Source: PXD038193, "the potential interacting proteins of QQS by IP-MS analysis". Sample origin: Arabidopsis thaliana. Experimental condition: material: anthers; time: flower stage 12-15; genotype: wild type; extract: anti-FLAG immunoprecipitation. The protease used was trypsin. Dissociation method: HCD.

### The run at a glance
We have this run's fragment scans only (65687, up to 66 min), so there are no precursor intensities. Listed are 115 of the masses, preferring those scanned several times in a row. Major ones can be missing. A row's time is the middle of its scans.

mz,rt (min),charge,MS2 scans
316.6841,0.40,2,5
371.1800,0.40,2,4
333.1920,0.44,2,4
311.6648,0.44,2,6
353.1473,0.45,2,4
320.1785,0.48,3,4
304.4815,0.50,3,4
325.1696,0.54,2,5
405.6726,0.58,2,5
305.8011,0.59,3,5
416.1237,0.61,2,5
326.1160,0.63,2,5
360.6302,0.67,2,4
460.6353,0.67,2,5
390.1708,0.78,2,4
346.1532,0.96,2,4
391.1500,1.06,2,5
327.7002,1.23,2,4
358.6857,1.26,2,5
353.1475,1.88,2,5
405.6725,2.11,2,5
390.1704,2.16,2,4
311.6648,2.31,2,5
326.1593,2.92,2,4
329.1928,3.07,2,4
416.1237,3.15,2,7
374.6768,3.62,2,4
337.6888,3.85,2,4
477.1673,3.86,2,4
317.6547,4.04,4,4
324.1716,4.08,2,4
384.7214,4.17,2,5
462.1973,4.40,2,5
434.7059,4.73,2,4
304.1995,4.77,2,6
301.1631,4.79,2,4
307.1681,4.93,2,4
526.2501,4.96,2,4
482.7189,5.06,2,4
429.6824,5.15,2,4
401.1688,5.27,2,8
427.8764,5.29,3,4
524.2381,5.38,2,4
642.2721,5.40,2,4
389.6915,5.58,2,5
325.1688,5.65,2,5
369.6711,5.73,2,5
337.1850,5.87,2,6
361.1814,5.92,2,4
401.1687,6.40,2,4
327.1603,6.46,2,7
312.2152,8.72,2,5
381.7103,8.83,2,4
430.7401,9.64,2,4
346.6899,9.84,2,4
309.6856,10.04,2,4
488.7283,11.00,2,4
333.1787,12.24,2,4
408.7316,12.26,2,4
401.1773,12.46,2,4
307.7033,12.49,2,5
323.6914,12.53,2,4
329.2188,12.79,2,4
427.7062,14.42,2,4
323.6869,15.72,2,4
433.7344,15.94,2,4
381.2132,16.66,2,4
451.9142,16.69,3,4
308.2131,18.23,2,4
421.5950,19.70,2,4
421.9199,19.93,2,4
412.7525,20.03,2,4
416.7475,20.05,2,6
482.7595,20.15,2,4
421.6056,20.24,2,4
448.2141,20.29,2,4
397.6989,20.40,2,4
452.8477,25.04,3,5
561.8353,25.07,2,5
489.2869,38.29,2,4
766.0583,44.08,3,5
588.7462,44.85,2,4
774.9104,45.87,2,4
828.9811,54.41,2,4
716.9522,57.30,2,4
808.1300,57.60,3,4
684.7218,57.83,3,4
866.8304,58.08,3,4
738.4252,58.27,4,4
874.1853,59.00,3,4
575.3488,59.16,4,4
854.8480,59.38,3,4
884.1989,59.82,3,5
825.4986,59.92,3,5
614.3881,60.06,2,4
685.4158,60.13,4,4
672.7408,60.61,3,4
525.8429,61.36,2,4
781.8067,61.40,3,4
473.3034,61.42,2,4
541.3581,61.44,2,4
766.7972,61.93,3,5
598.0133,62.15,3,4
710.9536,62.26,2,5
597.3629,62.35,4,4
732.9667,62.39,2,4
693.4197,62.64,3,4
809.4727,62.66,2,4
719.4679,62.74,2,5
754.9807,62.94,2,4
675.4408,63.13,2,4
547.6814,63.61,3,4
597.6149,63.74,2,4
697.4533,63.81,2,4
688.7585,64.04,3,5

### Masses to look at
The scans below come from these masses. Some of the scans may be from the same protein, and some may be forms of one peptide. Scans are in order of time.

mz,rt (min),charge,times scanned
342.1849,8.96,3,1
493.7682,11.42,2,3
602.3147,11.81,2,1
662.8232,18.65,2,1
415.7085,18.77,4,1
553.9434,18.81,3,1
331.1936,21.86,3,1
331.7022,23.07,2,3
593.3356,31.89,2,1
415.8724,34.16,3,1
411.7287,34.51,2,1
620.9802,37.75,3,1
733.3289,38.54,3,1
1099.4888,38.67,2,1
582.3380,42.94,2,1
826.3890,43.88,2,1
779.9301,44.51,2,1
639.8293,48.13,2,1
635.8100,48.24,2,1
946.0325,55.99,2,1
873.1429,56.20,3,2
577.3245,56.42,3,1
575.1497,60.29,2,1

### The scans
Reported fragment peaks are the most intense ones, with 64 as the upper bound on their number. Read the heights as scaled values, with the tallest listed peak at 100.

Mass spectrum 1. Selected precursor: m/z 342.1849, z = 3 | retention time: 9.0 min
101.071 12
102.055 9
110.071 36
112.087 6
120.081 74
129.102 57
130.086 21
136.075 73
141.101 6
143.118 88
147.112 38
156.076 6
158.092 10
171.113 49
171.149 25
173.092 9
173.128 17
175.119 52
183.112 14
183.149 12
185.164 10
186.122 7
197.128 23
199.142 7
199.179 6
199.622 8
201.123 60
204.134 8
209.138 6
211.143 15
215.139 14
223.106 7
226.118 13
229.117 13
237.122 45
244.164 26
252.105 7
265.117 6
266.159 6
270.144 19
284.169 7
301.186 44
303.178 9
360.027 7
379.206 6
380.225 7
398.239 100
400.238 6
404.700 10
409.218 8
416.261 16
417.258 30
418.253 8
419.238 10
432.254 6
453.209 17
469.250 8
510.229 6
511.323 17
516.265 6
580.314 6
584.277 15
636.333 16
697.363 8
Putative peptide: VVELDANHK [fairly confident, 90%]
Source protein: Glutathione S-transferase U18 (GSTU18, Q9FUS9)
Fragment matches:
101.071 12 none
102.055 9 Imm-E
110.071 36 Imm-H
112.087 6 none
120.081 74 none
129.102 57 y1-18
130.086 21 y1-17
136.075 73 none
141.101 6 none
143.118 88 none
147.112 38 y1
156.076 6 none
158.092 10 none
171.113 49 none
171.149 25 a2
173.092 9 none
173.128 17 none
175.119 52 none
183.112 14 none
183.149 12 none
185.164 10 none
186.122 7 none
197.128 23 none
199.142 7 b2
199.179 6 none
199.622 8 none
201.123 60 none
204.134 8 none
209.138 6 none
211.143 15 none
215.139 14 none
223.106 7 none
226.118 13 none
229.117 13 none
237.122 45 none
244.164 26 none
252.105 7 none
265.117 6 none
266.159 6 y2-18
270.144 19 none
284.169 7 y2
301.186 44 none
303.178 9 none
360.027 7 none
379.206 6 none
380.225 7 none
398.239 100 none
400.238 6 none
404.700 10 y7-18^2
409.218 8 none
416.261 16 none
417.258 30 none
418.253 8 none
419.238 10 none
432.254 6 none
453.209 17 none
469.250 8 y4
510.229 6 none
511.323 17 none
516.265 6 none
580.314 6 none
584.277 15 y5
636.333 16 none
697.363 8 y6

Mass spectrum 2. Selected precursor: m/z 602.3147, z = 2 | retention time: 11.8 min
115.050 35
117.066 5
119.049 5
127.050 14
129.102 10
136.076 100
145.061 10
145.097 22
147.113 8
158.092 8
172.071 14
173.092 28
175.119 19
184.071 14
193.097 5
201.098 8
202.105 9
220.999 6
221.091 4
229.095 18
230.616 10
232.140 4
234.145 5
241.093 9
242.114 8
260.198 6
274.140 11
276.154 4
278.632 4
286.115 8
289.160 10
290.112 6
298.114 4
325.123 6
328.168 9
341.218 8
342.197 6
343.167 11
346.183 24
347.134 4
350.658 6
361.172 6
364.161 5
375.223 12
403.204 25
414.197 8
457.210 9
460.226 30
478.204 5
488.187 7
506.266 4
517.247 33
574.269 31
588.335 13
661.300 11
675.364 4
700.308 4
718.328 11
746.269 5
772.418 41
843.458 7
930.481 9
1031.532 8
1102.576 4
Putative peptide: TATDINEAQLK [fairly confident, 85%]
Source protein: S-adenosyl-L-methionine-dependent methyltransferases superfamily protein (At1g55450, F4I0B5)
Fragment matches:
115.050 35 none
117.066 5 none
119.049 5 none
127.050 14 none
129.102 10 y1-18
136.076 100 none
145.061 10 none
145.097 22 a2
147.113 8 y1
158.092 8 none
172.071 14 none
173.092 28 b2
175.119 19 none
184.071 14 none
193.097 5 none
201.098 8 none
202.105 9 none
220.999 6 none
221.091 4 none
229.095 18 none
230.616 10 none
232.140 4 none
234.145 5 none
241.093 9 none
242.114 8 none
260.198 6 y2
274.140 11 b3
276.154 4 none
278.632 4 none
286.115 8 none
289.160 10 none
290.112 6 none
298.114 4 none
325.123 6 none
328.168 9 none
341.218 8 none
342.197 6 none
343.167 11 none
346.183 24 none
347.134 4 none
350.658 6 none
361.172 6 none
364.161 5 none
375.223 12 none
403.204 25 none
414.197 8 none
457.210 9 none
460.226 30 none
478.204 5 none
488.187 7 none
506.266 4 none
517.247 33 none
574.269 31 none
588.335 13 y5
661.300 11 none
675.364 4 none
700.308 4 none
718.328 11 none
746.269 5 none
772.418 41 none
843.458 7 none
930.481 9 y8
1031.532 8 y9
1102.576 4 y10

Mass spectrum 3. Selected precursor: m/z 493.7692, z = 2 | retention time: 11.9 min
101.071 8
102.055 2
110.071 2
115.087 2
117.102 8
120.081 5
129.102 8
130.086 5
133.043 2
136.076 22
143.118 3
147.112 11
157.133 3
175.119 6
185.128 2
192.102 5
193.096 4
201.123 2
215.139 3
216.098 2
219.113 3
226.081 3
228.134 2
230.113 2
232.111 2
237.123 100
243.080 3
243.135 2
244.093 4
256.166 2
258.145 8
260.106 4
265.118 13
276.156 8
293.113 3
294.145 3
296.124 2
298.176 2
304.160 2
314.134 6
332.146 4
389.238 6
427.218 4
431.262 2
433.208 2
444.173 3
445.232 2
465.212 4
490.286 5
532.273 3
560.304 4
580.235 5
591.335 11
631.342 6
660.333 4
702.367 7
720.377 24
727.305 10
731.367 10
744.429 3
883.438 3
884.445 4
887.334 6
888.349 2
Putative peptide: AAIAQVEER [fairly confident, 90%]
Source protein: Glutathione S-transferase U18 (GSTU18, Q9FUS9)
Fragment matches:
101.071 8 Imm-Q
102.055 2 Imm-E
110.071 2 none
115.087 2 a2
117.102 8 none
120.081 5 none
129.102 8 none
130.086 5 none
133.043 2 none
136.076 22 none
143.118 3 none
147.112 11 none
157.133 3 none
175.119 6 y1
185.128 2 none
192.102 5 none
193.096 4 none
201.123 2 none
215.139 3 none
216.098 2 none
219.113 3 none
226.081 3 none
228.134 2 none
230.113 2 none
232.111 2 none
237.123 100 none
243.080 3 none
243.135 2 none
244.093 4 none
256.166 2 b3
258.145 8 none
260.106 4 none
265.118 13 none
276.156 8 none
293.113 3 none
294.145 3 none
296.124 2 none
298.176 2 none
304.160 2 y2
314.134 6 none
332.146 4 none
389.238 6 none
427.218 4 none
431.262 2 none
433.208 2 y3
444.173 3 none
445.232 2 none
465.212 4 none
490.286 5 none
532.273 3 y4
560.304 4 none
580.235 5 none
591.335 11 none
631.342 6 none
660.333 4 y5
702.367 7 none
720.377 24 none
727.305 10 none
731.367 10 y6
744.429 3 none
883.438 3 none
884.445 4 none
887.334 6 none
888.349 2 none
Another precursor seems to contribute: TYETTLEK, charge 2, m/z 492.75; its peaks: y1 147.112, b2 265.118, y2 276.156, y3 389.238, y4 490.286, y5 591.335, y6 720.377, y7 883.438

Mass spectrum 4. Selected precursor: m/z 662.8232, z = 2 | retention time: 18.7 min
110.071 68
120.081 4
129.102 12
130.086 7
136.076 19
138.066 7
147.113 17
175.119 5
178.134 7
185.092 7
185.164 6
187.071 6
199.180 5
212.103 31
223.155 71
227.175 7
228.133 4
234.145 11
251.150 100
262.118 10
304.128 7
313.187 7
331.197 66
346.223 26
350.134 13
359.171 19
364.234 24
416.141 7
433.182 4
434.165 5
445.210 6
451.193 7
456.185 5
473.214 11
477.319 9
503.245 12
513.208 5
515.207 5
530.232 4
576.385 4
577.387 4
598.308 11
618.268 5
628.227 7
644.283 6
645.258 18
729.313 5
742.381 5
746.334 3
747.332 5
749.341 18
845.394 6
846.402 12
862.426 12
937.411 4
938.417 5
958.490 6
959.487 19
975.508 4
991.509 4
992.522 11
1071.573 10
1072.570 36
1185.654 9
Putative peptide: EGYLLSGSQDQK [fairly confident, 90%]
Source protein: WD-40 repeat-containing protein MSI2 (MSI2, O22468)
Fragment matches:
110.071 68 none
120.081 4 none
129.102 12 y1-18
130.086 7 y1-17
136.076 19 Imm-Y
138.066 7 none
147.113 17 y1
175.119 5 none
178.134 7 none
185.092 7 none
185.164 6 none
187.071 6 b2
199.180 5 none
212.103 31 none
223.155 71 none
227.175 7 none
228.133 4 none
234.145 11 none
251.150 100 none
262.118 10 none
304.128 7 none
313.187 7 none
331.197 66 none
346.223 26 none
350.134 13 b3
359.171 19 none
364.234 24 none
416.141 7 none
433.182 4 none
434.165 5 none
445.210 6 b4-18
451.193 7 none
456.185 5 none
473.214 11 none
477.319 9 none
503.245 12 none
513.208 5 none
515.207 5 none
530.232 4 none
576.385 4 none
577.387 4 none
598.308 11 none
618.268 5 none
628.227 7 none
644.283 6 none
645.258 18 none
729.313 5 none
742.381 5 none
746.334 3 none
747.332 5 none
749.341 18 y7
845.394 6 y8-17
846.402 12 none
862.426 12 y8
937.411 4 none
938.417 5 none
958.490 6 y9-17
959.487 19 none
975.508 4 y9
991.509 4 none
992.522 11 none
1071.573 10 none
1072.570 36 none
1185.654 9 none

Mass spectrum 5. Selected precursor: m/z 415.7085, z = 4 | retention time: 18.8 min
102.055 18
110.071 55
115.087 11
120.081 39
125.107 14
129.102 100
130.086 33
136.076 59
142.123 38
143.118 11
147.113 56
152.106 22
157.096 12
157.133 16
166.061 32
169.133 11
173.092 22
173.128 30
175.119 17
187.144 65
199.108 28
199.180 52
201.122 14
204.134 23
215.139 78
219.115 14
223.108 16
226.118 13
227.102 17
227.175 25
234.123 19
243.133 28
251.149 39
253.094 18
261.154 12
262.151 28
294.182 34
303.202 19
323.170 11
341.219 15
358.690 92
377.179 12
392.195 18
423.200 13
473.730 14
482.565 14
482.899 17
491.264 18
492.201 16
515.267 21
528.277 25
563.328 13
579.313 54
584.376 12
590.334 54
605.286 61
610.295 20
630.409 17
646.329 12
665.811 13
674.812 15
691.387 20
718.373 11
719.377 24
Putative peptide: LTPETATHYHFTNK [confident, 99%]
Source protein: transaldolase (At1g12230, F4IC59)
Fragment matches:
102.055 18 Imm-E
110.071 55 Imm-H
115.087 11 none
120.081 39 Imm-F
125.107 14 none
129.102 100 y1-18
130.086 33 y1-17
136.076 59 Imm-Y
142.123 38 none
143.118 11 none
147.113 56 y1
152.106 22 none
157.096 12 none
157.133 16 none
166.061 32 none
169.133 11 none
173.092 22 y3-17^2
173.128 30 none
175.119 17 none
187.144 65 a2
199.108 28 none
199.180 52 none
201.122 14 none
204.134 23 none
215.139 78 b2
219.115 14 none
223.108 16 none
226.118 13 none
227.102 17 none
227.175 25 none
234.123 19 none
243.133 28 none
251.149 39 none
253.094 18 none
261.154 12 y2
262.151 28 none
294.182 34 b3-18
303.202 19 none
323.170 11 none
341.219 15 none
358.690 92 none
377.179 12 none
392.195 18 none
423.200 13 none
473.730 14 y7^2
482.565 14 y12^3
482.899 17 y12^3 13C
491.264 18 y4-18
492.201 16 none
515.267 21 none
528.277 25 none
563.328 13 none
579.313 54 none
584.376 12 none
590.334 54 none
605.286 61 none
610.295 20 y10^2
630.409 17 none
646.329 12 y5
665.811 13 y11-18^2
674.812 15 y11^2
691.387 20 none
718.373 11 none
719.377 24 none

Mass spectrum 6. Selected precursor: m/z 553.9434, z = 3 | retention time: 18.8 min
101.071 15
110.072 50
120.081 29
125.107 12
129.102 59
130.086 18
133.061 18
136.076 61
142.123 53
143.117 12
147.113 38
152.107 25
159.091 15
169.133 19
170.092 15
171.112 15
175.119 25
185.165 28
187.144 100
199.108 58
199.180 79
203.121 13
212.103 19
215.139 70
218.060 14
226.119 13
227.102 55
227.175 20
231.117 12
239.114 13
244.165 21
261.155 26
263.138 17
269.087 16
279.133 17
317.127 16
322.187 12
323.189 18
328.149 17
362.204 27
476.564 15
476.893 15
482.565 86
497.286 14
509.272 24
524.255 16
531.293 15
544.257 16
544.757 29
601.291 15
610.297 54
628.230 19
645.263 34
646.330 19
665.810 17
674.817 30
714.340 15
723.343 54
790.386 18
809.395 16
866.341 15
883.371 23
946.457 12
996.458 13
Same neutral mass as scan 5, in a different charge state and at about the same time. Shared peaks include scan 5's b2, y1, y2, y5, y10^2, y11^2 and y12^3.
Putative peptide: LTPETATHYHFTNK [confident, 99%]
Source protein: transaldolase (At1g12230, F4IC59)
Fragment matches:
101.071 15 none
110.072 50 Imm-H
120.081 29 Imm-F
125.107 12 none
129.102 59 y1-18
130.086 18 y1-17
133.061 18 none
136.076 61 Imm-Y
142.123 53 none
143.117 12 none
147.113 38 y1
152.107 25 none
159.091 15 none
169.133 19 none
170.092 15 none
171.112 15 none
175.119 25 none
185.165 28 none
187.144 100 a2
199.108 58 none
199.180 79 none
203.121 13 none
212.103 19 none
215.139 70 b2
218.060 14 none
226.119 13 none
227.102 55 none
227.175 20 none
231.117 12 none
239.114 13 none
244.165 21 none
261.155 26 y2
263.138 17 none
269.087 16 none
279.133 17 none
317.127 16 none
322.187 12 none
323.189 18 none
328.149 17 internal TPE
362.204 27 y3
476.564 15 none
476.893 15 none
482.565 86 y12^3
497.286 14 none
509.272 24 y4
524.255 16 y8^2
531.293 15 none
544.257 16 none
544.757 29 none
601.291 15 y10-18^2
610.297 54 y10^2
628.230 19 none
645.263 34 none
646.330 19 y5
665.810 17 y11-18^2
674.817 30 y11^2
714.340 15 y12-18^2
723.343 54 y12^2
790.386 18 none
809.395 16 y6
866.341 15 none
883.371 23 none
946.457 12 y7
996.458 13 none

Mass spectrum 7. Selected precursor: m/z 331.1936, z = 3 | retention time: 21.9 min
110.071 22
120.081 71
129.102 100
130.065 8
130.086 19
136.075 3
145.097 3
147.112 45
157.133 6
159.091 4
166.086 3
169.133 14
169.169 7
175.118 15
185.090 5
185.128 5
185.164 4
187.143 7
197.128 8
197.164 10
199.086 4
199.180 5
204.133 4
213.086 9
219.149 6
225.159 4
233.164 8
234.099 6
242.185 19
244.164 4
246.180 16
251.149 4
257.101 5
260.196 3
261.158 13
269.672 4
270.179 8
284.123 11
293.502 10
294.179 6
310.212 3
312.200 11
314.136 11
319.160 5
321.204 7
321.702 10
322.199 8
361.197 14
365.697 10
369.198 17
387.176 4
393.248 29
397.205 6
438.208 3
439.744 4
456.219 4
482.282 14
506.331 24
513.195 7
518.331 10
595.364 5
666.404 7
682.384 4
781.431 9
Putative peptide: IPDALLGHR [fairly confident, 90%]
Source protein: NYN domain-containing protein (At3g62460, A0A384KNX8)
Fragment matches:
110.071 22 Imm-H
120.081 71 none
129.102 100 none
130.065 8 none
130.086 19 none
136.075 3 none
145.097 3 none
147.112 45 none
157.133 6 none
159.091 4 none
166.086 3 none
169.133 14 none
169.169 7 none
175.118 15 y1
185.090 5 none
185.128 5 none
185.164 4 none
187.143 7 none
197.128 8 none
197.164 10 none
199.086 4 none
199.180 5 none
204.133 4 none
213.086 9 none
219.149 6 none
225.159 4 none
233.164 8 none
234.099 6 none
242.185 19 none
244.164 4 none
246.180 16 none
251.149 4 none
257.101 5 none
260.196 3 none
261.158 13 none
269.672 4 none
270.179 8 none
284.123 11 none
293.502 10 none
294.179 6 none
310.212 3 none
312.200 11 none
314.136 11 none
319.160 5 none
321.204 7 none
321.702 10 none
322.199 8 none
361.197 14 none
365.697 10 none
369.198 17 y3
387.176 4 none
393.248 29 none
397.205 6 b4
438.208 3 none
439.744 4 y8^2
456.219 4 none
482.282 14 y4
506.331 24 none
513.195 7 none
518.331 10 none
595.364 5 y5
666.404 7 y6
682.384 4 none
781.431 9 y7

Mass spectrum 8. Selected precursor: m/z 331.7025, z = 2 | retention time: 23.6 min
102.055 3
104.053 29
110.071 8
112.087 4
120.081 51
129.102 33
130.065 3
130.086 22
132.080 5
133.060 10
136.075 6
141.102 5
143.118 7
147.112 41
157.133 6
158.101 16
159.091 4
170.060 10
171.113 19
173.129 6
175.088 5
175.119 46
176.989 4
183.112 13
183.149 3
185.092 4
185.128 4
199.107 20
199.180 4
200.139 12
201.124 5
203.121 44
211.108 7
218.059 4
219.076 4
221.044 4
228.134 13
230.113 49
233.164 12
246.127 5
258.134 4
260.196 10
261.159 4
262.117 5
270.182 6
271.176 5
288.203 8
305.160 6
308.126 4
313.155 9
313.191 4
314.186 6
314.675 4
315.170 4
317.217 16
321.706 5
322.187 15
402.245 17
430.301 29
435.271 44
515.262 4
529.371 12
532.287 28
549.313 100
Putative peptide: unknown

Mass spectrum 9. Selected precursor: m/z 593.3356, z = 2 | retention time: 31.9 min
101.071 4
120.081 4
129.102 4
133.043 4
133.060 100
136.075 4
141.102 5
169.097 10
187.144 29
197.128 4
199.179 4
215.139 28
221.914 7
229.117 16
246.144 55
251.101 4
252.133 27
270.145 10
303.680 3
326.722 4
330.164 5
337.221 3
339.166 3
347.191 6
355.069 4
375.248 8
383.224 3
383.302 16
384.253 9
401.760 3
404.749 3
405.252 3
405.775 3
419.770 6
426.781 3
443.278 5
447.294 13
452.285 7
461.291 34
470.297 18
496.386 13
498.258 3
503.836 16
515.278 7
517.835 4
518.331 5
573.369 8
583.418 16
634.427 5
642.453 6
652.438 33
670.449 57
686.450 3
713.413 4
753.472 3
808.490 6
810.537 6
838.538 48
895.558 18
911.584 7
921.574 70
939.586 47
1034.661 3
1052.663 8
Putative peptide: GAGADQISVLVR [tentative, 60%]
Source protein: Mediator of RNA polymerase II transcription subunit 18 (MED18, Q9SJZ6), if the peptide is right
Fragment matches:
101.071 4 a2
120.081 4 none
129.102 4 none
133.043 4 none
133.060 100 none
136.075 4 none
141.102 5 none
169.097 10 none
187.144 29 none
197.128 4 none
199.179 4 none
215.139 28 none
221.914 7 none
229.117 16 none
246.144 55 none
251.101 4 none
252.133 27 none
270.145 10 none
303.680 3 none
326.722 4 none
330.164 5 none
337.221 3 none
339.166 3 none
347.191 6 none
355.069 4 none
375.248 8 none
383.224 3 none
383.302 16 none
384.253 9 none
401.760 3 none
404.749 3 none
405.252 3 none
405.775 3 none
419.770 6 none
426.781 3 none
443.278 5 none
447.294 13 none
452.285 7 none
461.291 34 none
470.297 18 none
496.386 13 none
498.258 3 none
503.836 16 none
515.278 7 none
517.835 4 none
518.331 5 none
573.369 8 y5
583.418 16 none
634.427 5 none
642.453 6 none
652.438 33 none
670.449 57 none
686.450 3 y6
713.413 4 none
753.472 3 none
808.490 6 none
810.537 6 none
838.538 48 none
895.558 18 none
911.584 7 none
921.574 70 none
939.586 47 none
1034.661 3 none
1052.663 8 none

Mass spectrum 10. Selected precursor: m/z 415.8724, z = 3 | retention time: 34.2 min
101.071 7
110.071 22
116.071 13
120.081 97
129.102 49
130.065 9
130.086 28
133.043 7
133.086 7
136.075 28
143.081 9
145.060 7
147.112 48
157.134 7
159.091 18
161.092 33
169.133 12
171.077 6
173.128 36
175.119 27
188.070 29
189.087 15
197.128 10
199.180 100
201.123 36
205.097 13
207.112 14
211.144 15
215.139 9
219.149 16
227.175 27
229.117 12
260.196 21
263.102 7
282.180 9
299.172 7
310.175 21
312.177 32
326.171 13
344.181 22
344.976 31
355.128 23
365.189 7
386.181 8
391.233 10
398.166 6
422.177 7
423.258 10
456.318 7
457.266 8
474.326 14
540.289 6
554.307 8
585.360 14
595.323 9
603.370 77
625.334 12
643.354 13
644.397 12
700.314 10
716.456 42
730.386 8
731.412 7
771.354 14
Putative peptide: VFDLAC[+57.0215]IDHR [confident, 99%]
Source protein: Gamma-glutamylcyclotransferase 2-1 (GGCT2;1, Q8GY54) (or a close relative)
Fragment matches:
101.071 7 none
110.071 22 Imm-H
116.071 13 none
120.081 97 Imm-F
129.102 49 none
130.065 9 none
130.086 28 none
133.043 7 Imm-C(cam)
133.086 7 none
136.075 28 none
143.081 9 none
145.060 7 none
147.112 48 none
157.134 7 none
159.091 18 none
161.092 33 none
169.133 12 none
171.077 6 none
173.128 36 none
175.119 27 y1
188.070 29 none
189.087 15 none
197.128 10 none
199.180 100 none
201.123 36 none
205.097 13 none
207.112 14 none
211.144 15 none
215.139 9 none
219.149 16 a2
227.175 27 none
229.117 12 none
260.196 21 none
263.102 7 none
282.180 9 none
299.172 7 none
310.175 21 none
312.177 32 y2
326.171 13 none
344.181 22 none
344.976 31 none
355.128 23 none
365.189 7 none
386.181 8 y6^2
391.233 10 none
398.166 6 none
422.177 7 none
423.258 10 none
456.318 7 none
457.266 8 none
474.326 14 none
540.289 6 y4
554.307 8 none
585.360 14 none
595.323 9 none
603.370 77 none
625.334 12 none
643.354 13 none
644.397 12 none
700.314 10 y5
716.456 42 none
730.386 8 none
731.412 7 none
771.354 14 y6

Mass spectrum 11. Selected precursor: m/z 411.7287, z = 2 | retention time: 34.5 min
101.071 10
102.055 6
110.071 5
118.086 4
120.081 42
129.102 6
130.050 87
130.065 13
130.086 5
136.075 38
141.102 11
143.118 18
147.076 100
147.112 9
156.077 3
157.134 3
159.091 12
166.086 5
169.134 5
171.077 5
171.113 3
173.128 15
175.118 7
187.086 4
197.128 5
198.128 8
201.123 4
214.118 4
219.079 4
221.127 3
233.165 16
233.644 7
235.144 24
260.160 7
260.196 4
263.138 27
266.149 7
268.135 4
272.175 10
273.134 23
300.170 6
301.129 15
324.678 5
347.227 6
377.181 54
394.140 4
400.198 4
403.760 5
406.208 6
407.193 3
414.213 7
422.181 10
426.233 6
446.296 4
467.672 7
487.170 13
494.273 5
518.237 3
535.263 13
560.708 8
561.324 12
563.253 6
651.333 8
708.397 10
Putative peptide: IWPPPNV [fairly confident, 90%]
Source protein: transaldolase (At1g12230, F4IC59)
Fragment matches:
101.071 10 none
102.055 6 none
110.071 5 none
118.086 4 y1
120.081 42 none
129.102 6 none
130.050 87 none
130.065 13 none
130.086 5 none
136.075 38 none
141.102 11 none
143.118 18 none
147.076 100 none
147.112 9 none
156.077 3 none
157.134 3 none
159.091 12 Imm-W
166.086 5 none
169.134 5 none
171.077 5 none
171.113 3 none
173.128 15 none
175.118 7 none
187.086 4 none
197.128 5 none
198.128 8 none
201.123 4 none
214.118 4 y2-18
219.079 4 none
221.127 3 none
233.165 16 none
233.644 7 none
235.144 24 none
260.160 7 none
260.196 4 none
263.138 27 none
266.149 7 none
268.135 4 none
272.175 10 a2
273.134 23 none
300.170 6 b2
301.129 15 none
324.678 5 none
347.227 6 none
377.181 54 none
394.140 4 none
400.198 4 none
403.760 5 none
406.208 6 none
407.193 3 none
414.213 7 none
422.181 10 none
426.233 6 y4
446.296 4 none
467.672 7 none
487.170 13 none
494.273 5 b4
518.237 3 none
535.263 13 none
560.708 8 none
561.324 12 none
563.253 6 none
651.333 8 none
708.397 10 none
Another precursor seems to contribute: LFDVSLK, charge 2, m/z 411.24; its peaks: y1 147.112, y2 260.196, y3 347.227, y4 446.296, y5 561.324, y6 708.397

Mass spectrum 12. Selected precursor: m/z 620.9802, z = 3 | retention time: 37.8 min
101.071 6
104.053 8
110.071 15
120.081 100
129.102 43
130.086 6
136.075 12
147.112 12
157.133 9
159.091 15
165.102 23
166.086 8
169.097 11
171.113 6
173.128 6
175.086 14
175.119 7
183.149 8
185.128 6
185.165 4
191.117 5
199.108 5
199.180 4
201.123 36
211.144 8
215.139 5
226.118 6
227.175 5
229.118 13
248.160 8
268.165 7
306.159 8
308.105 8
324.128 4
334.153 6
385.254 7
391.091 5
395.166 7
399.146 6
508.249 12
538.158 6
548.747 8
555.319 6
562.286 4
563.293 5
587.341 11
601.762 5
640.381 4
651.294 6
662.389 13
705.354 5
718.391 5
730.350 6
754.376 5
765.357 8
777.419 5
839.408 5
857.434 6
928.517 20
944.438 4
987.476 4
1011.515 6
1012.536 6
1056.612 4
Putative peptide: FC[+57.0215]DDPAVKPIMPEITK [confident, 99%]
Source protein: Glutathione S-transferase U18 (GSTU18, Q9FUS9)
Fragment matches:
101.071 6 none
104.053 8 Imm-M
110.071 15 none
120.081 100 Imm-F
129.102 43 y1-18
130.086 6 y1-17
136.075 12 none
147.112 12 y1
157.133 9 none
159.091 15 none
165.102 23 none
166.086 8 none
169.097 11 none
171.113 6 none
173.128 6 none
175.086 14 none
175.119 7 none
183.149 8 none
185.128 6 none
185.165 4 none
191.117 5 none
199.108 5 none
199.180 4 none
201.123 36 none
211.144 8 none
215.139 5 none
226.118 6 none
227.175 5 none
229.118 13 none
248.160 8 y2
268.165 7 internal PAV
306.159 8 none
308.105 8 b2
324.128 4 none
334.153 6 none
385.254 7 none
391.091 5 internal C[+57.0215]DD
395.166 7 none
399.146 6 none
508.249 12 none
538.158 6 b4
548.747 8 none
555.319 6 none
562.286 4 none
563.293 5 none
587.341 11 y5
601.762 5 none
640.381 4 none
651.294 6 none
662.389 13 y12^2
705.354 5 none
718.391 5 y6
730.350 6 none
754.376 5 none
765.357 8 none
777.419 5 y14^2
839.408 5 none
857.434 6 y15^2
928.517 20 y8
944.438 4 none
987.476 4 none
1011.515 6 none
1012.536 6 none
1056.612 4 y9

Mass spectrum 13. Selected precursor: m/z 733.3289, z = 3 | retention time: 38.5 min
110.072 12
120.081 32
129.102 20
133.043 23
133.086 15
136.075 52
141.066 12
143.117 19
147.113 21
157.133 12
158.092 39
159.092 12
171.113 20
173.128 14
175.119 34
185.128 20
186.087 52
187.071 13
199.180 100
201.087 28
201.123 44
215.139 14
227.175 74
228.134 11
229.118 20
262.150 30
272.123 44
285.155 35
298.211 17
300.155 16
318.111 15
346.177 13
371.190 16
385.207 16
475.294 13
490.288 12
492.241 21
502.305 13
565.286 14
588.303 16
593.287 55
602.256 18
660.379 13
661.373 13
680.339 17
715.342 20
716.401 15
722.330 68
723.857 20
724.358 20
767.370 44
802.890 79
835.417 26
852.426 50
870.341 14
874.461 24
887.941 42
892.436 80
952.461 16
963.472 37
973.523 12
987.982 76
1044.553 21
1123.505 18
Putative peptide: NAVDMALADSSC[+57.0215]AGLETTESR [confident, 99%]
Source protein: transaldolase (At1g12230, F4IC59)
Fragment matches:
110.072 12 none
120.081 32 none
129.102 20 none
133.043 23 Imm-C(cam)
133.086 15 none
136.075 52 none
141.066 12 none
143.117 19 none
147.113 21 none
157.133 12 none
158.092 39 a2
159.092 12 none
171.113 20 none
173.128 14 none
175.119 34 y1
185.128 20 none
186.087 52 b2
187.071 13 none
199.180 100 none
201.087 28 none
201.123 44 none
215.139 14 none
227.175 74 none
228.134 11 none
229.118 20 none
262.150 30 y2
272.123 44 none
285.155 35 b3
298.211 17 none
300.155 16 internal LAD
318.111 15 internal DMA
346.177 13 none
371.190 16 internal ALAD
385.207 16 none
475.294 13 none
490.288 12 none
492.241 21 y4
502.305 13 none
565.286 14 none
588.303 16 none
593.287 55 y5
602.256 18 b6
660.379 13 none
661.373 13 none
680.339 17 none
715.342 20 b7
716.401 15 none
722.330 68 y6
723.857 20 none
724.358 20 none
767.370 44 none
802.890 79 none
835.417 26 y7
852.426 50 none
870.341 14 none
874.461 24 none
887.941 42 none
892.436 80 y8
952.461 16 none
963.472 37 y9
973.523 12 none
987.982 76 none
1044.553 21 none
1123.505 18 y10

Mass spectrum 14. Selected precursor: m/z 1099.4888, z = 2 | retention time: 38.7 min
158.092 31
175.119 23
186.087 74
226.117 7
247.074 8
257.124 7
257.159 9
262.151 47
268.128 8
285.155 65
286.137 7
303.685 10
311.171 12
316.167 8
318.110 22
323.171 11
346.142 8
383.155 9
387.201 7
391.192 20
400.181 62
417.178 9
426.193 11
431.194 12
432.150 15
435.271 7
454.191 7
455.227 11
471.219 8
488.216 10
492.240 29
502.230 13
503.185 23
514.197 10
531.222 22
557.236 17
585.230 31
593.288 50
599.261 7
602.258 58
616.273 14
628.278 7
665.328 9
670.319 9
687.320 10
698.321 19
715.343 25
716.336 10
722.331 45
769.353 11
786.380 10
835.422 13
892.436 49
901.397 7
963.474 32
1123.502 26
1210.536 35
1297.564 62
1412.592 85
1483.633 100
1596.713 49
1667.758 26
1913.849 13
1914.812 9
The same neutral mass as scan 13, at another charge and at about the same time. Shared peaks include that scan's y2, y4, y5, y6, y7, y8, y9 and y10.
Putative peptide: NAVDMALADSSC[+57.0215]AGLETTESR [confident, 99%]
Source protein: transaldolase (At1g12230, F4IC59)
Fragment matches:
158.092 31 a2
175.119 23 y1
186.087 74 b2
226.117 7 none
247.074 8 internal DM
257.124 7 none
257.159 9 a3
262.151 47 y2
268.128 8 b3-17
285.155 65 b3
286.137 7 internal AVD
303.685 10 none
311.171 12 none
316.167 8 internal MAL
318.110 22 internal DMA
323.171 11 none
346.142 8 internal VDM
383.155 9 b4-17
387.201 7 none
391.192 20 y3
400.181 62 b4
417.178 9 internal AVDM
426.193 11 none
431.194 12 internal DMAL
432.150 15 none
435.271 7 none
454.191 7 none
455.227 11 none
471.219 8 none
488.216 10 none
492.240 29 y4
502.230 13 none
503.185 23 none
514.197 10 b5-17
531.222 22 b5
557.236 17 none
585.230 31 b6-17
593.288 50 y5
599.261 7 none
602.258 58 b6
616.273 14 none
628.278 7 none
665.328 9 none
670.319 9 none
687.320 10 none
698.321 19 b7-17
715.343 25 b7
716.336 10 none
722.331 45 y6
769.353 11 b8-17
786.380 10 b8
835.422 13 y7
892.436 49 y8
901.397 7 none
963.474 32 y9
1123.502 26 y10
1210.536 35 y11
1297.564 62 y12
1412.592 85 y13
1483.633 100 y14
1596.713 49 y15
1667.758 26 y16
1913.849 13 none
1914.812 9 none

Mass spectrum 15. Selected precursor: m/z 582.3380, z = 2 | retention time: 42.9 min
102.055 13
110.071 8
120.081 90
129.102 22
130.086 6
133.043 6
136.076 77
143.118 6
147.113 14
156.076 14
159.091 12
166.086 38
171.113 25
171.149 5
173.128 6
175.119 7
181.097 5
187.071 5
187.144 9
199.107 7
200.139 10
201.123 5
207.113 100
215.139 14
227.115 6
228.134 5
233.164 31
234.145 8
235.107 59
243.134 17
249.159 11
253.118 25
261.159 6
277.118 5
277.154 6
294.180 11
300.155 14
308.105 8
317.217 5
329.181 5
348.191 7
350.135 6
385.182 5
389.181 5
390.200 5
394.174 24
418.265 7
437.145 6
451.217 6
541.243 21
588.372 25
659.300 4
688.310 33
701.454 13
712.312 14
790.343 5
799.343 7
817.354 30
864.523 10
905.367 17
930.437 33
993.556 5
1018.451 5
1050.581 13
Putative peptide: LGEYLGLTGLK [confident, 99%]
Source protein: 3-hydroxyisobutyryl-CoA hydrolase-like protein 1, mitochondrial (At3g60510, Q5XF59)
Fragment matches:
102.055 13 Imm-E
110.071 8 none
120.081 90 none
129.102 22 y1-18
130.086 6 y1-17
133.043 6 none
136.076 77 Imm-Y
143.118 6 a2
147.113 14 y1
156.076 14 none
159.091 12 none
166.086 38 none
171.113 25 b2
171.149 5 none
173.128 6 none
175.119 7 none
181.097 5 none
187.071 5 none
187.144 9 none
199.107 7 none
200.139 10 none
201.123 5 none
207.113 100 none
215.139 14 none
227.115 6 none
228.134 5 none
233.164 31 none
234.145 8 none
235.107 59 none
243.134 17 none
249.159 11 none
253.118 25 none
261.159 6 none
277.118 5 none
277.154 6 none
294.180 11 none
300.155 14 b3
308.105 8 none
317.217 5 y3
329.181 5 internal GLTG
348.191 7 none
350.135 6 internal GEY
385.182 5 none
389.181 5 none
390.200 5 none
394.174 24 none
418.265 7 y4
437.145 6 none
451.217 6 none
541.243 21 none
588.372 25 y6
659.300 4 none
688.310 33 none
701.454 13 y7
712.312 14 none
790.343 5 none
799.343 7 none
817.354 30 none
864.523 10 y8
905.367 17 none
930.437 33 none
993.556 5 y9
1018.451 5 none
1050.581 13 y10
Another precursor seems to contribute: AYLEFFC[+57.0215]SK, charge 2, m/z 582.77; its peaks: y2 234.145, b2 235.107, b3 348.191, y3 394.174, y4 541.243, y5 688.310, y6 817.354, y7 930.437

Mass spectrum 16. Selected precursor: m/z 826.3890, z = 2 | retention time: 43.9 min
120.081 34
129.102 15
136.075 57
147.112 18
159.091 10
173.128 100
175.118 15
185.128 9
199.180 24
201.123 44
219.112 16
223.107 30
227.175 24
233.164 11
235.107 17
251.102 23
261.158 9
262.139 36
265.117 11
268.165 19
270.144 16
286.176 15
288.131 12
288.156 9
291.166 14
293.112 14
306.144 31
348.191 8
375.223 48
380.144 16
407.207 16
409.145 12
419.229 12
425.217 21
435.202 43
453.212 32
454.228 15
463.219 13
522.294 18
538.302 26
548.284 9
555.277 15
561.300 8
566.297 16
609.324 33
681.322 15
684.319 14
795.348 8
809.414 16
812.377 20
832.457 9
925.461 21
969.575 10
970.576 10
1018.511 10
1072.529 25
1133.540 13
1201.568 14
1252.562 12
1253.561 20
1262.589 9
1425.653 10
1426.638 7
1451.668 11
Putative peptide: SISYEFLQETYGSK [fairly confident, 90%]
Source protein: Glutathione S-transferase U18 (GSTU18, Q9FUS9)
Fragment matches:
120.081 34 Imm-F
129.102 15 y1-18
136.075 57 Imm-Y
147.112 18 y1
159.091 10 none
173.128 100 a2
175.118 15 none
185.128 9 none
199.180 24 none
201.123 44 b2
219.112 16 none
223.107 30 none
227.175 24 none
233.164 11 none
235.107 17 none
251.102 23 none
261.158 9 none
262.139 36 none
265.117 11 none
268.165 19 none
270.144 16 b3-18
286.176 15 none
288.131 12 none
288.156 9 b3
291.166 14 y3
293.112 14 none
306.144 31 none
348.191 8 none
375.223 48 none
380.144 16 internal SYE
407.207 16 none
409.145 12 none
419.229 12 none
425.217 21 none
435.202 43 none
453.212 32 none
454.228 15 y4
463.219 13 none
522.294 18 none
538.302 26 none
548.284 9 none
555.277 15 y5
561.300 8 none
566.297 16 none
609.324 33 none
681.322 15 none
684.319 14 y6
795.348 8 y7-17
809.414 16 none
812.377 20 y7
832.457 9 none
925.461 21 y8
969.575 10 none
970.576 10 none
1018.511 10 none
1072.529 25 y9
1133.540 13 none
1201.568 14 y10
1252.562 12 none
1253.561 20 none
1262.589 9 none
1425.653 10 none
1426.638 7 none
1451.668 11 y12

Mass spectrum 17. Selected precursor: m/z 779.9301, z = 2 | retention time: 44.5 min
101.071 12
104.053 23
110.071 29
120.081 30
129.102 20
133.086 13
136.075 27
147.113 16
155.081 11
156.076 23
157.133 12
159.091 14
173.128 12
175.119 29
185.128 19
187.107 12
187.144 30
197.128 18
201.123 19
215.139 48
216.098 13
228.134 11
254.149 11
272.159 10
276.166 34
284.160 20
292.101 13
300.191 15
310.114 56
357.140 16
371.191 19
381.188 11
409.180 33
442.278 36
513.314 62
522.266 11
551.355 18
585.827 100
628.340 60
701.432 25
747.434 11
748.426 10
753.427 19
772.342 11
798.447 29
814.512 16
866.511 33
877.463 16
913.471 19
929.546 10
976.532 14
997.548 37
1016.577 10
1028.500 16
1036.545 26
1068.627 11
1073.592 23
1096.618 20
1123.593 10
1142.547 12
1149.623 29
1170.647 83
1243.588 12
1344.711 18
Putative peptide: LTSSPGSDITQALLR [confident, 99%]
Source protein: PGA3 (At3g07830, A0A384KZ87)
Fragment matches:
101.071 12 Imm-Q
104.053 23 none
110.071 29 none
120.081 30 none
129.102 20 none
133.086 13 none
136.075 27 none
147.113 16 none
155.081 11 none
156.076 23 none
157.133 12 none
159.091 14 none
173.128 12 none
175.119 29 y1
185.128 19 none
187.107 12 none
187.144 30 a2
197.128 18 b2-18
201.123 19 none
215.139 48 b2
216.098 13 none
228.134 11 none
254.149 11 none
272.159 10 none
276.166 34 none
284.160 20 b3-18
292.101 13 none
300.191 15 none
310.114 56 none
357.140 16 internal PGSD
371.191 19 b4-18
381.188 11 none
409.180 33 none
442.278 36 none
513.314 62 none
522.266 11 none
551.355 18 none
585.827 100 y11^2
628.340 60 none
701.432 25 y6
747.434 11 none
748.426 10 none
753.427 19 none
772.342 11 none
798.447 29 none
814.512 16 y7
866.511 33 none
877.463 16 none
913.471 19 none
929.546 10 y8
976.532 14 none
997.548 37 none
1016.577 10 y9
1028.500 16 none
1036.545 26 none
1068.627 11 none
1073.592 23 y10
1096.618 20 none
1123.593 10 none
1142.547 12 none
1149.623 29 none
1170.647 83 y11
1243.588 12 none
1344.711 18 y13
Another precursor seems to contribute: ISGERPIIMVTNDDGIDAPGLR, charge 3, m/z 780.41; its peaks: b2 201.123, y4 442.278, y5 513.314, y6 628.340, b7 753.427, y8 798.447, b8 866.511, y9 913.471, b9 997.548, y10 1028.500, b10 1096.618, y11 1142.547, y12 1243.588

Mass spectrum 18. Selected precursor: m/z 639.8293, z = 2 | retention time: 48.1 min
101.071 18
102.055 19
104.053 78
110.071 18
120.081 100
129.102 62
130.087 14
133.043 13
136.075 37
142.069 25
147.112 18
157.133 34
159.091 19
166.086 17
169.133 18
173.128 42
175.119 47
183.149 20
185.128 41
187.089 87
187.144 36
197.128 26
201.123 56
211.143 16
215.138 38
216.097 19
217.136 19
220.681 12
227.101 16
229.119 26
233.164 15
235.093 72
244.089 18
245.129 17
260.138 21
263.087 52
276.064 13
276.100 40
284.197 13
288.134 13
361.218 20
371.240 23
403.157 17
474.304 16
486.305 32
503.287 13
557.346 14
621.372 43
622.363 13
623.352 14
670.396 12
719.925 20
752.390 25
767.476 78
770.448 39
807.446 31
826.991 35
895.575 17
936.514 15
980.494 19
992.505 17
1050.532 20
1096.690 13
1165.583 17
Putative peptide: IDDQWFISVR [fairly confident, 95%]
Source protein: Glutathione S-transferase U18 (GSTU18, Q9FUS9)
Fragment matches:
101.071 18 Imm-Q
102.055 19 none
104.053 78 none
110.071 18 none
120.081 100 Imm-F
129.102 62 none
130.087 14 none
133.043 13 none
136.075 37 none
142.069 25 none
147.112 18 none
157.133 34 none
159.091 19 Imm-W
166.086 17 none
169.133 18 none
173.128 42 none
175.119 47 y1
183.149 20 none
185.128 41 none
187.089 87 none
187.144 36 none
197.128 26 none
201.123 56 a2
211.143 16 none
215.138 38 none
216.097 19 none
217.136 19 none
220.681 12 none
227.101 16 none
229.119 26 b2
233.164 15 none
235.093 72 none
244.089 18 none
245.129 17 none
260.138 21 none
263.087 52 none
276.064 13 none
276.100 40 none
284.197 13 none
288.134 13 none
361.218 20 y3
371.240 23 none
403.157 17 none
474.304 16 y4
486.305 32 none
503.287 13 none
557.346 14 none
621.372 43 y5
622.363 13 none
623.352 14 none
670.396 12 none
719.925 20 none
752.390 25 none
767.476 78 none
770.448 39 none
807.446 31 y6
826.991 35 none
895.575 17 none
936.514 15 none
980.494 19 none
992.505 17 none
1050.532 20 y8
1096.690 13 none
1165.583 17 none

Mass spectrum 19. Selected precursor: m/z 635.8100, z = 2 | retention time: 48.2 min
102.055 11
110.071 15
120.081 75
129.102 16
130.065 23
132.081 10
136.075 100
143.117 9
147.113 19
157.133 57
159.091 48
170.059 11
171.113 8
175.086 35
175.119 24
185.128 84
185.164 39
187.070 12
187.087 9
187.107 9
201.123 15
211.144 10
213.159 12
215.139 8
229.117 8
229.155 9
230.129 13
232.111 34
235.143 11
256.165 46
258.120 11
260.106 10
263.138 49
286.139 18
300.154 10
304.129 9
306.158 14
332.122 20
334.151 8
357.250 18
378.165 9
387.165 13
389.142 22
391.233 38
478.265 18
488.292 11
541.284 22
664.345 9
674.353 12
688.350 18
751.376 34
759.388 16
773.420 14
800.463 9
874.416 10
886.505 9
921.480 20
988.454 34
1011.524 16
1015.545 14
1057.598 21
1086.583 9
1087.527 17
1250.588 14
Putative peptide: EGYGLSWSPFK [confident, 99%]
Source protein: WD-40 repeat-containing protein MSI2 (MSI2, O22468)
Fragment matches:
102.055 11 a1
110.071 15 none
120.081 75 Imm-F
129.102 16 y1-18
130.065 23 none
132.081 10 none
136.075 100 Imm-Y
143.117 9 none
147.113 19 y1
157.133 57 none
159.091 48 Imm-W
170.059 11 none
171.113 8 none
175.086 35 none
175.119 24 none
185.128 84 none
185.164 39 none
187.070 12 b2
187.087 9 none
187.107 9 none
201.123 15 none
211.144 10 none
213.159 12 none
215.139 8 none
229.117 8 none
229.155 9 none
230.129 13 none
232.111 34 none
235.143 11 none
256.165 46 none
258.120 11 none
260.106 10 none
263.138 49 none
286.139 18 none
300.154 10 none
304.129 9 none
306.158 14 none
332.122 20 b3-18
334.151 8 none
357.250 18 none
378.165 9 none
387.165 13 none
389.142 22 b4-18
391.233 38 y3
478.265 18 y4
488.292 11 none
541.284 22 none
664.345 9 y5
674.353 12 none
688.350 18 none
751.376 34 y6
759.388 16 none
773.420 14 none
800.463 9 none
874.416 10 none
886.505 9 none
921.480 20 y8
988.454 34 none
1011.524 16 none
1015.545 14 none
1057.598 21 none
1086.583 9 none
1087.527 17 none
1250.588 14 none

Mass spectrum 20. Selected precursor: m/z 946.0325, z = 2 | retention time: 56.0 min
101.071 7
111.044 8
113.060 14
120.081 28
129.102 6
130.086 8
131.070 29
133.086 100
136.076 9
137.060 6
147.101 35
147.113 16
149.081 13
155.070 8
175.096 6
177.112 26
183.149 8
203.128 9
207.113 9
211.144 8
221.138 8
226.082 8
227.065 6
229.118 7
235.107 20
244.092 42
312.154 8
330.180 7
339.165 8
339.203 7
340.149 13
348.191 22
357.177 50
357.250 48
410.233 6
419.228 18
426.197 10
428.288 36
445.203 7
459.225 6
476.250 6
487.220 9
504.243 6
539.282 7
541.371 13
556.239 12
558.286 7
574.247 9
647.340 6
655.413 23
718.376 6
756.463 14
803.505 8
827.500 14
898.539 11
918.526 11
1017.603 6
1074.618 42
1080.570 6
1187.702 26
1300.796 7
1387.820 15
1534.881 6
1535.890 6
Putative peptide: QDLFSLLGVDYVIAPLK [confident, 99%]
Source protein: transaldolase (At1g12230, F4IC59)
Fragment matches:
101.071 7 a1
111.044 8 none
113.060 14 none
120.081 28 Imm-F
129.102 6 y1-18
130.086 8 y1-17
131.070 29 none
133.086 100 none
136.076 9 Imm-Y
137.060 6 none
147.101 35 none
147.113 16 y1
149.081 13 none
155.070 8 none
175.096 6 none
177.112 26 none
183.149 8 internal PL-28
203.128 9 none
207.113 9 internal FS-28
211.144 8 internal PL
221.138 8 none
226.082 8 b2-18
227.065 6 b2-17
229.118 7 internal DL
235.107 20 internal FS
244.092 42 b2
312.154 8 none
330.180 7 internal LFS-18
339.165 8 b3-18
339.203 7 none
340.149 13 b3-17
348.191 22 internal LFS
357.177 50 b3
357.250 48 y3
410.233 6 none
419.228 18 none
426.197 10 none
428.288 36 y4
445.203 7 none
459.225 6 none
476.250 6 a4
487.220 9 b4-17
504.243 6 b4
539.282 7 none
541.371 13 y5
556.239 12 none
558.286 7 none
574.247 9 b5-17
647.340 6 none
655.413 23 none
718.376 6 none
756.463 14 none
803.505 8 y7
827.500 14 none
898.539 11 none
918.526 11 y8
1017.603 6 y9
1074.618 42 y10
1080.570 6 none
1187.702 26 y11
1300.796 7 y12
1387.820 15 y13
1534.881 6 y14
1535.890 6 y14 13C

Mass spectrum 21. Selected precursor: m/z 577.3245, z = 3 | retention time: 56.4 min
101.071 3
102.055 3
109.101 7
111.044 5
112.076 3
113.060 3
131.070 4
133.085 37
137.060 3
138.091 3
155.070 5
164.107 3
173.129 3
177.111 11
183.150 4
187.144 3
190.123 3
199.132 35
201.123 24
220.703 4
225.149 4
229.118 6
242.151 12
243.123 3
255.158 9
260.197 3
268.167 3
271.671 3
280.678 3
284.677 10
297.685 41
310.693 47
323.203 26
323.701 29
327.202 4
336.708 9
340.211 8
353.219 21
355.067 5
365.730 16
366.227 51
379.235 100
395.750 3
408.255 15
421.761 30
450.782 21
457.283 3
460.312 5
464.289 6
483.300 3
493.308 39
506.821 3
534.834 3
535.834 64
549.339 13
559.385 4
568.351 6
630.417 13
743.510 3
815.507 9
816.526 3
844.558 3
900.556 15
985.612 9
Putative peptide: DLSLQEAETIAVSILK [fairly confident, 90%]
Source protein: Proteasome subunit alpha type-5-A (PAE1, O81149)
Fragment matches:
101.071 3 Imm-Q
102.055 3 Imm-E
109.101 7 none
111.044 5 none
112.076 3 none
113.060 3 none
131.070 4 none
133.085 37 none
137.060 3 none
138.091 3 none
155.070 5 none
164.107 3 none
173.129 3 none
177.111 11 none
183.150 4 none
187.144 3 y3^2
190.123 3 none
199.132 35 none
201.123 24 a2
220.703 4 none
225.149 4 none
229.118 6 b2
242.151 12 none
243.123 3 none
255.158 9 none
260.197 3 y2
268.167 3 none
271.671 3 none
280.678 3 none
284.677 10 none
297.685 41 none
310.693 47 none
323.203 26 none
323.701 29 none
327.202 4 none
336.708 9 none
340.211 8 none
353.219 21 none
355.067 5 none
365.730 16 none
366.227 51 none
379.235 100 none
395.750 3 none
408.255 15 none
421.761 30 none
450.782 21 none
457.283 3 none
460.312 5 y4
464.289 6 none
483.300 3 none
493.308 39 none
506.821 3 none
534.834 3 none
535.834 64 none
549.339 13 none
559.385 4 y5
568.351 6 none
630.417 13 y6
743.510 3 y7
815.507 9 none
816.526 3 none
844.558 3 y8
900.556 15 none
985.612 9 none

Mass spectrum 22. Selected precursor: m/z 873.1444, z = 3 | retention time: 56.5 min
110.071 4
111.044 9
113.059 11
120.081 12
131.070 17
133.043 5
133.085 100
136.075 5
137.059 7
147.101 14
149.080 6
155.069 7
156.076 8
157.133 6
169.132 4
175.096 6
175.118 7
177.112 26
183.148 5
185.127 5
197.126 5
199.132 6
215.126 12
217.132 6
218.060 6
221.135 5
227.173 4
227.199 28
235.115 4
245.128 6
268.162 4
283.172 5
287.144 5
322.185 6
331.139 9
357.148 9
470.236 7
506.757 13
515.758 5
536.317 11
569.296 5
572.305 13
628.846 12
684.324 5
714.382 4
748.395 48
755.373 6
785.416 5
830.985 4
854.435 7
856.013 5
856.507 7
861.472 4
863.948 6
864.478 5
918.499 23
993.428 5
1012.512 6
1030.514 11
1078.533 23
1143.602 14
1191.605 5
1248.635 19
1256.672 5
Putative peptide: FPPTAATVSSALLLGIC[+57.0215]GLPDTIFR [confident, 99%]
Source protein: transaldolase (At1g12230, F4IC59)
Fragment matches:
110.071 4 none
111.044 9 none
113.059 11 none
120.081 12 Imm-F
131.070 17 none
133.043 5 Imm-C(cam)
133.085 100 none
136.075 5 none
137.059 7 none
147.101 14 none
149.080 6 none
155.069 7 none
156.076 8 none
157.133 6 none
169.132 4 none
175.096 6 none
175.118 7 y1
177.112 26 none
183.148 5 none
185.127 5 none
197.126 5 none
199.132 6 none
215.126 12 none
217.132 6 a2
218.060 6 none
221.135 5 none
227.173 4 none
227.199 28 none
235.115 4 none
245.128 6 b2
268.162 4 internal GLP
283.172 5 none
287.144 5 none
322.185 6 y2
331.139 9 none
357.148 9 none
470.236 7 none
506.757 13 none
515.758 5 none
536.317 11 y4
569.296 5 none
572.305 13 none
628.846 12 none
684.324 5 none
714.382 4 none
748.395 48 y6
755.373 6 none
785.416 5 b8
830.985 4 none
854.435 7 b9-18
856.013 5 none
856.507 7 none
861.472 4 y7
863.948 6 none
864.478 5 y16-18^2
918.499 23 y8
993.428 5 none
1012.512 6 b11-18
1030.514 11 b11
1078.533 23 y9
1143.602 14 b12
1191.605 5 y10
1248.635 19 y11
1256.672 5 b13

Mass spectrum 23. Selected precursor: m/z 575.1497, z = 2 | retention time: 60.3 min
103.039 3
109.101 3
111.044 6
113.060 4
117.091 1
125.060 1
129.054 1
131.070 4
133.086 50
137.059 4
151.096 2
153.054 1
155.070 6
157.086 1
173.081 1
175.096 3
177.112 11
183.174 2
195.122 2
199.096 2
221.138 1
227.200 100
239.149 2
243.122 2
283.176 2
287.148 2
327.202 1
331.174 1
Putative peptide: no peptide assigned

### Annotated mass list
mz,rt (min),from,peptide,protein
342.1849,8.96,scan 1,VVELDANHK,GSTU18
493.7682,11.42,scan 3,AAIAQVEER,GSTU18
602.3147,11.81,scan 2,TATDINEAQLK,S-adenosyl-L-methionine-dependent methyltransferases superfamily protein (F4I0B5)
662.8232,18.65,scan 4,EGYLLSGSQDQK,MSI2
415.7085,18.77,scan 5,LTPETATHYHFTNK,transaldolase (F4IC59)
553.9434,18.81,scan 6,LTPETATHYHFTNK,transaldolase (F4IC59)
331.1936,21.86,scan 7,IPDALLGHR,NYN domain-containing protein (A0A384KNX8)
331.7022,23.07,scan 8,unassigned,-
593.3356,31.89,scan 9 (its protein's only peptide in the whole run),GAGADQISVLVR (uncertain),"MED18, if the peptide is right (rests on one peptide)"
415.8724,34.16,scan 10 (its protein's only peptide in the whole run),VFDLAC[+57.0215]IDHR,GGCT2;1 (or a close relative) (rests on one peptide)
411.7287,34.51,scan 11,IWPPPNV,transaldolase (F4IC59)
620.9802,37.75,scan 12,FC[+57.0215]DDPAVKPIMPEITK,GSTU18
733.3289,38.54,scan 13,NAVDMALADSSC[+57.0215]AGLETTESR,transaldolase (F4IC59)
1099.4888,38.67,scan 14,NAVDMALADSSC[+57.0215]AGLETTESR,transaldolase (F4IC59)
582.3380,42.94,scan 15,LGEYLGLTGLK,At3g60510
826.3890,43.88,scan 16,SISYEFLQETYGSK,GSTU18
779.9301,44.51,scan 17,LTSSPGSDITQALLR,PGA3 (A0A384KZ87)
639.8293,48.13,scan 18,IDDQWFISVR,GSTU18
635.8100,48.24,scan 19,EGYGLSWSPFK,MSI2
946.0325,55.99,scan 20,QDLFSLLGVDYVIAPLK,transaldolase (F4IC59)
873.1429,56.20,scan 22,FPPTAATVSSALLLGIC[+57.0215]GLPDTIFR,transaldolase (F4IC59)
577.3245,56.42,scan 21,DLSLQEAETIAVSILK,PAE1
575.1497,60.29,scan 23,unassigned,-

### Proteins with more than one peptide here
- Scans 1, 3, 12, 16 and 18: 5 peptides of Glutathione S-transferase U18 (GSTU18, Q9FUS9). These scans cover residues 28-41, 104-113, 126-134, 173-181 and 198-213 of its 227 residues.
- Scans 4 and 19: 2 peptides of WD-40 repeat-containing protein MSI2 (MSI2, O22468). These scans cover residues 170-192 of its 415 residues.
- Scans 5, 6, 11, 13, 14, 20 and 22: 5 peptides of transaldolase (At1g12230, F4IC59). These scans cover residues 115-160, 326-342, 365-378 and 421-427 of its 427 residues.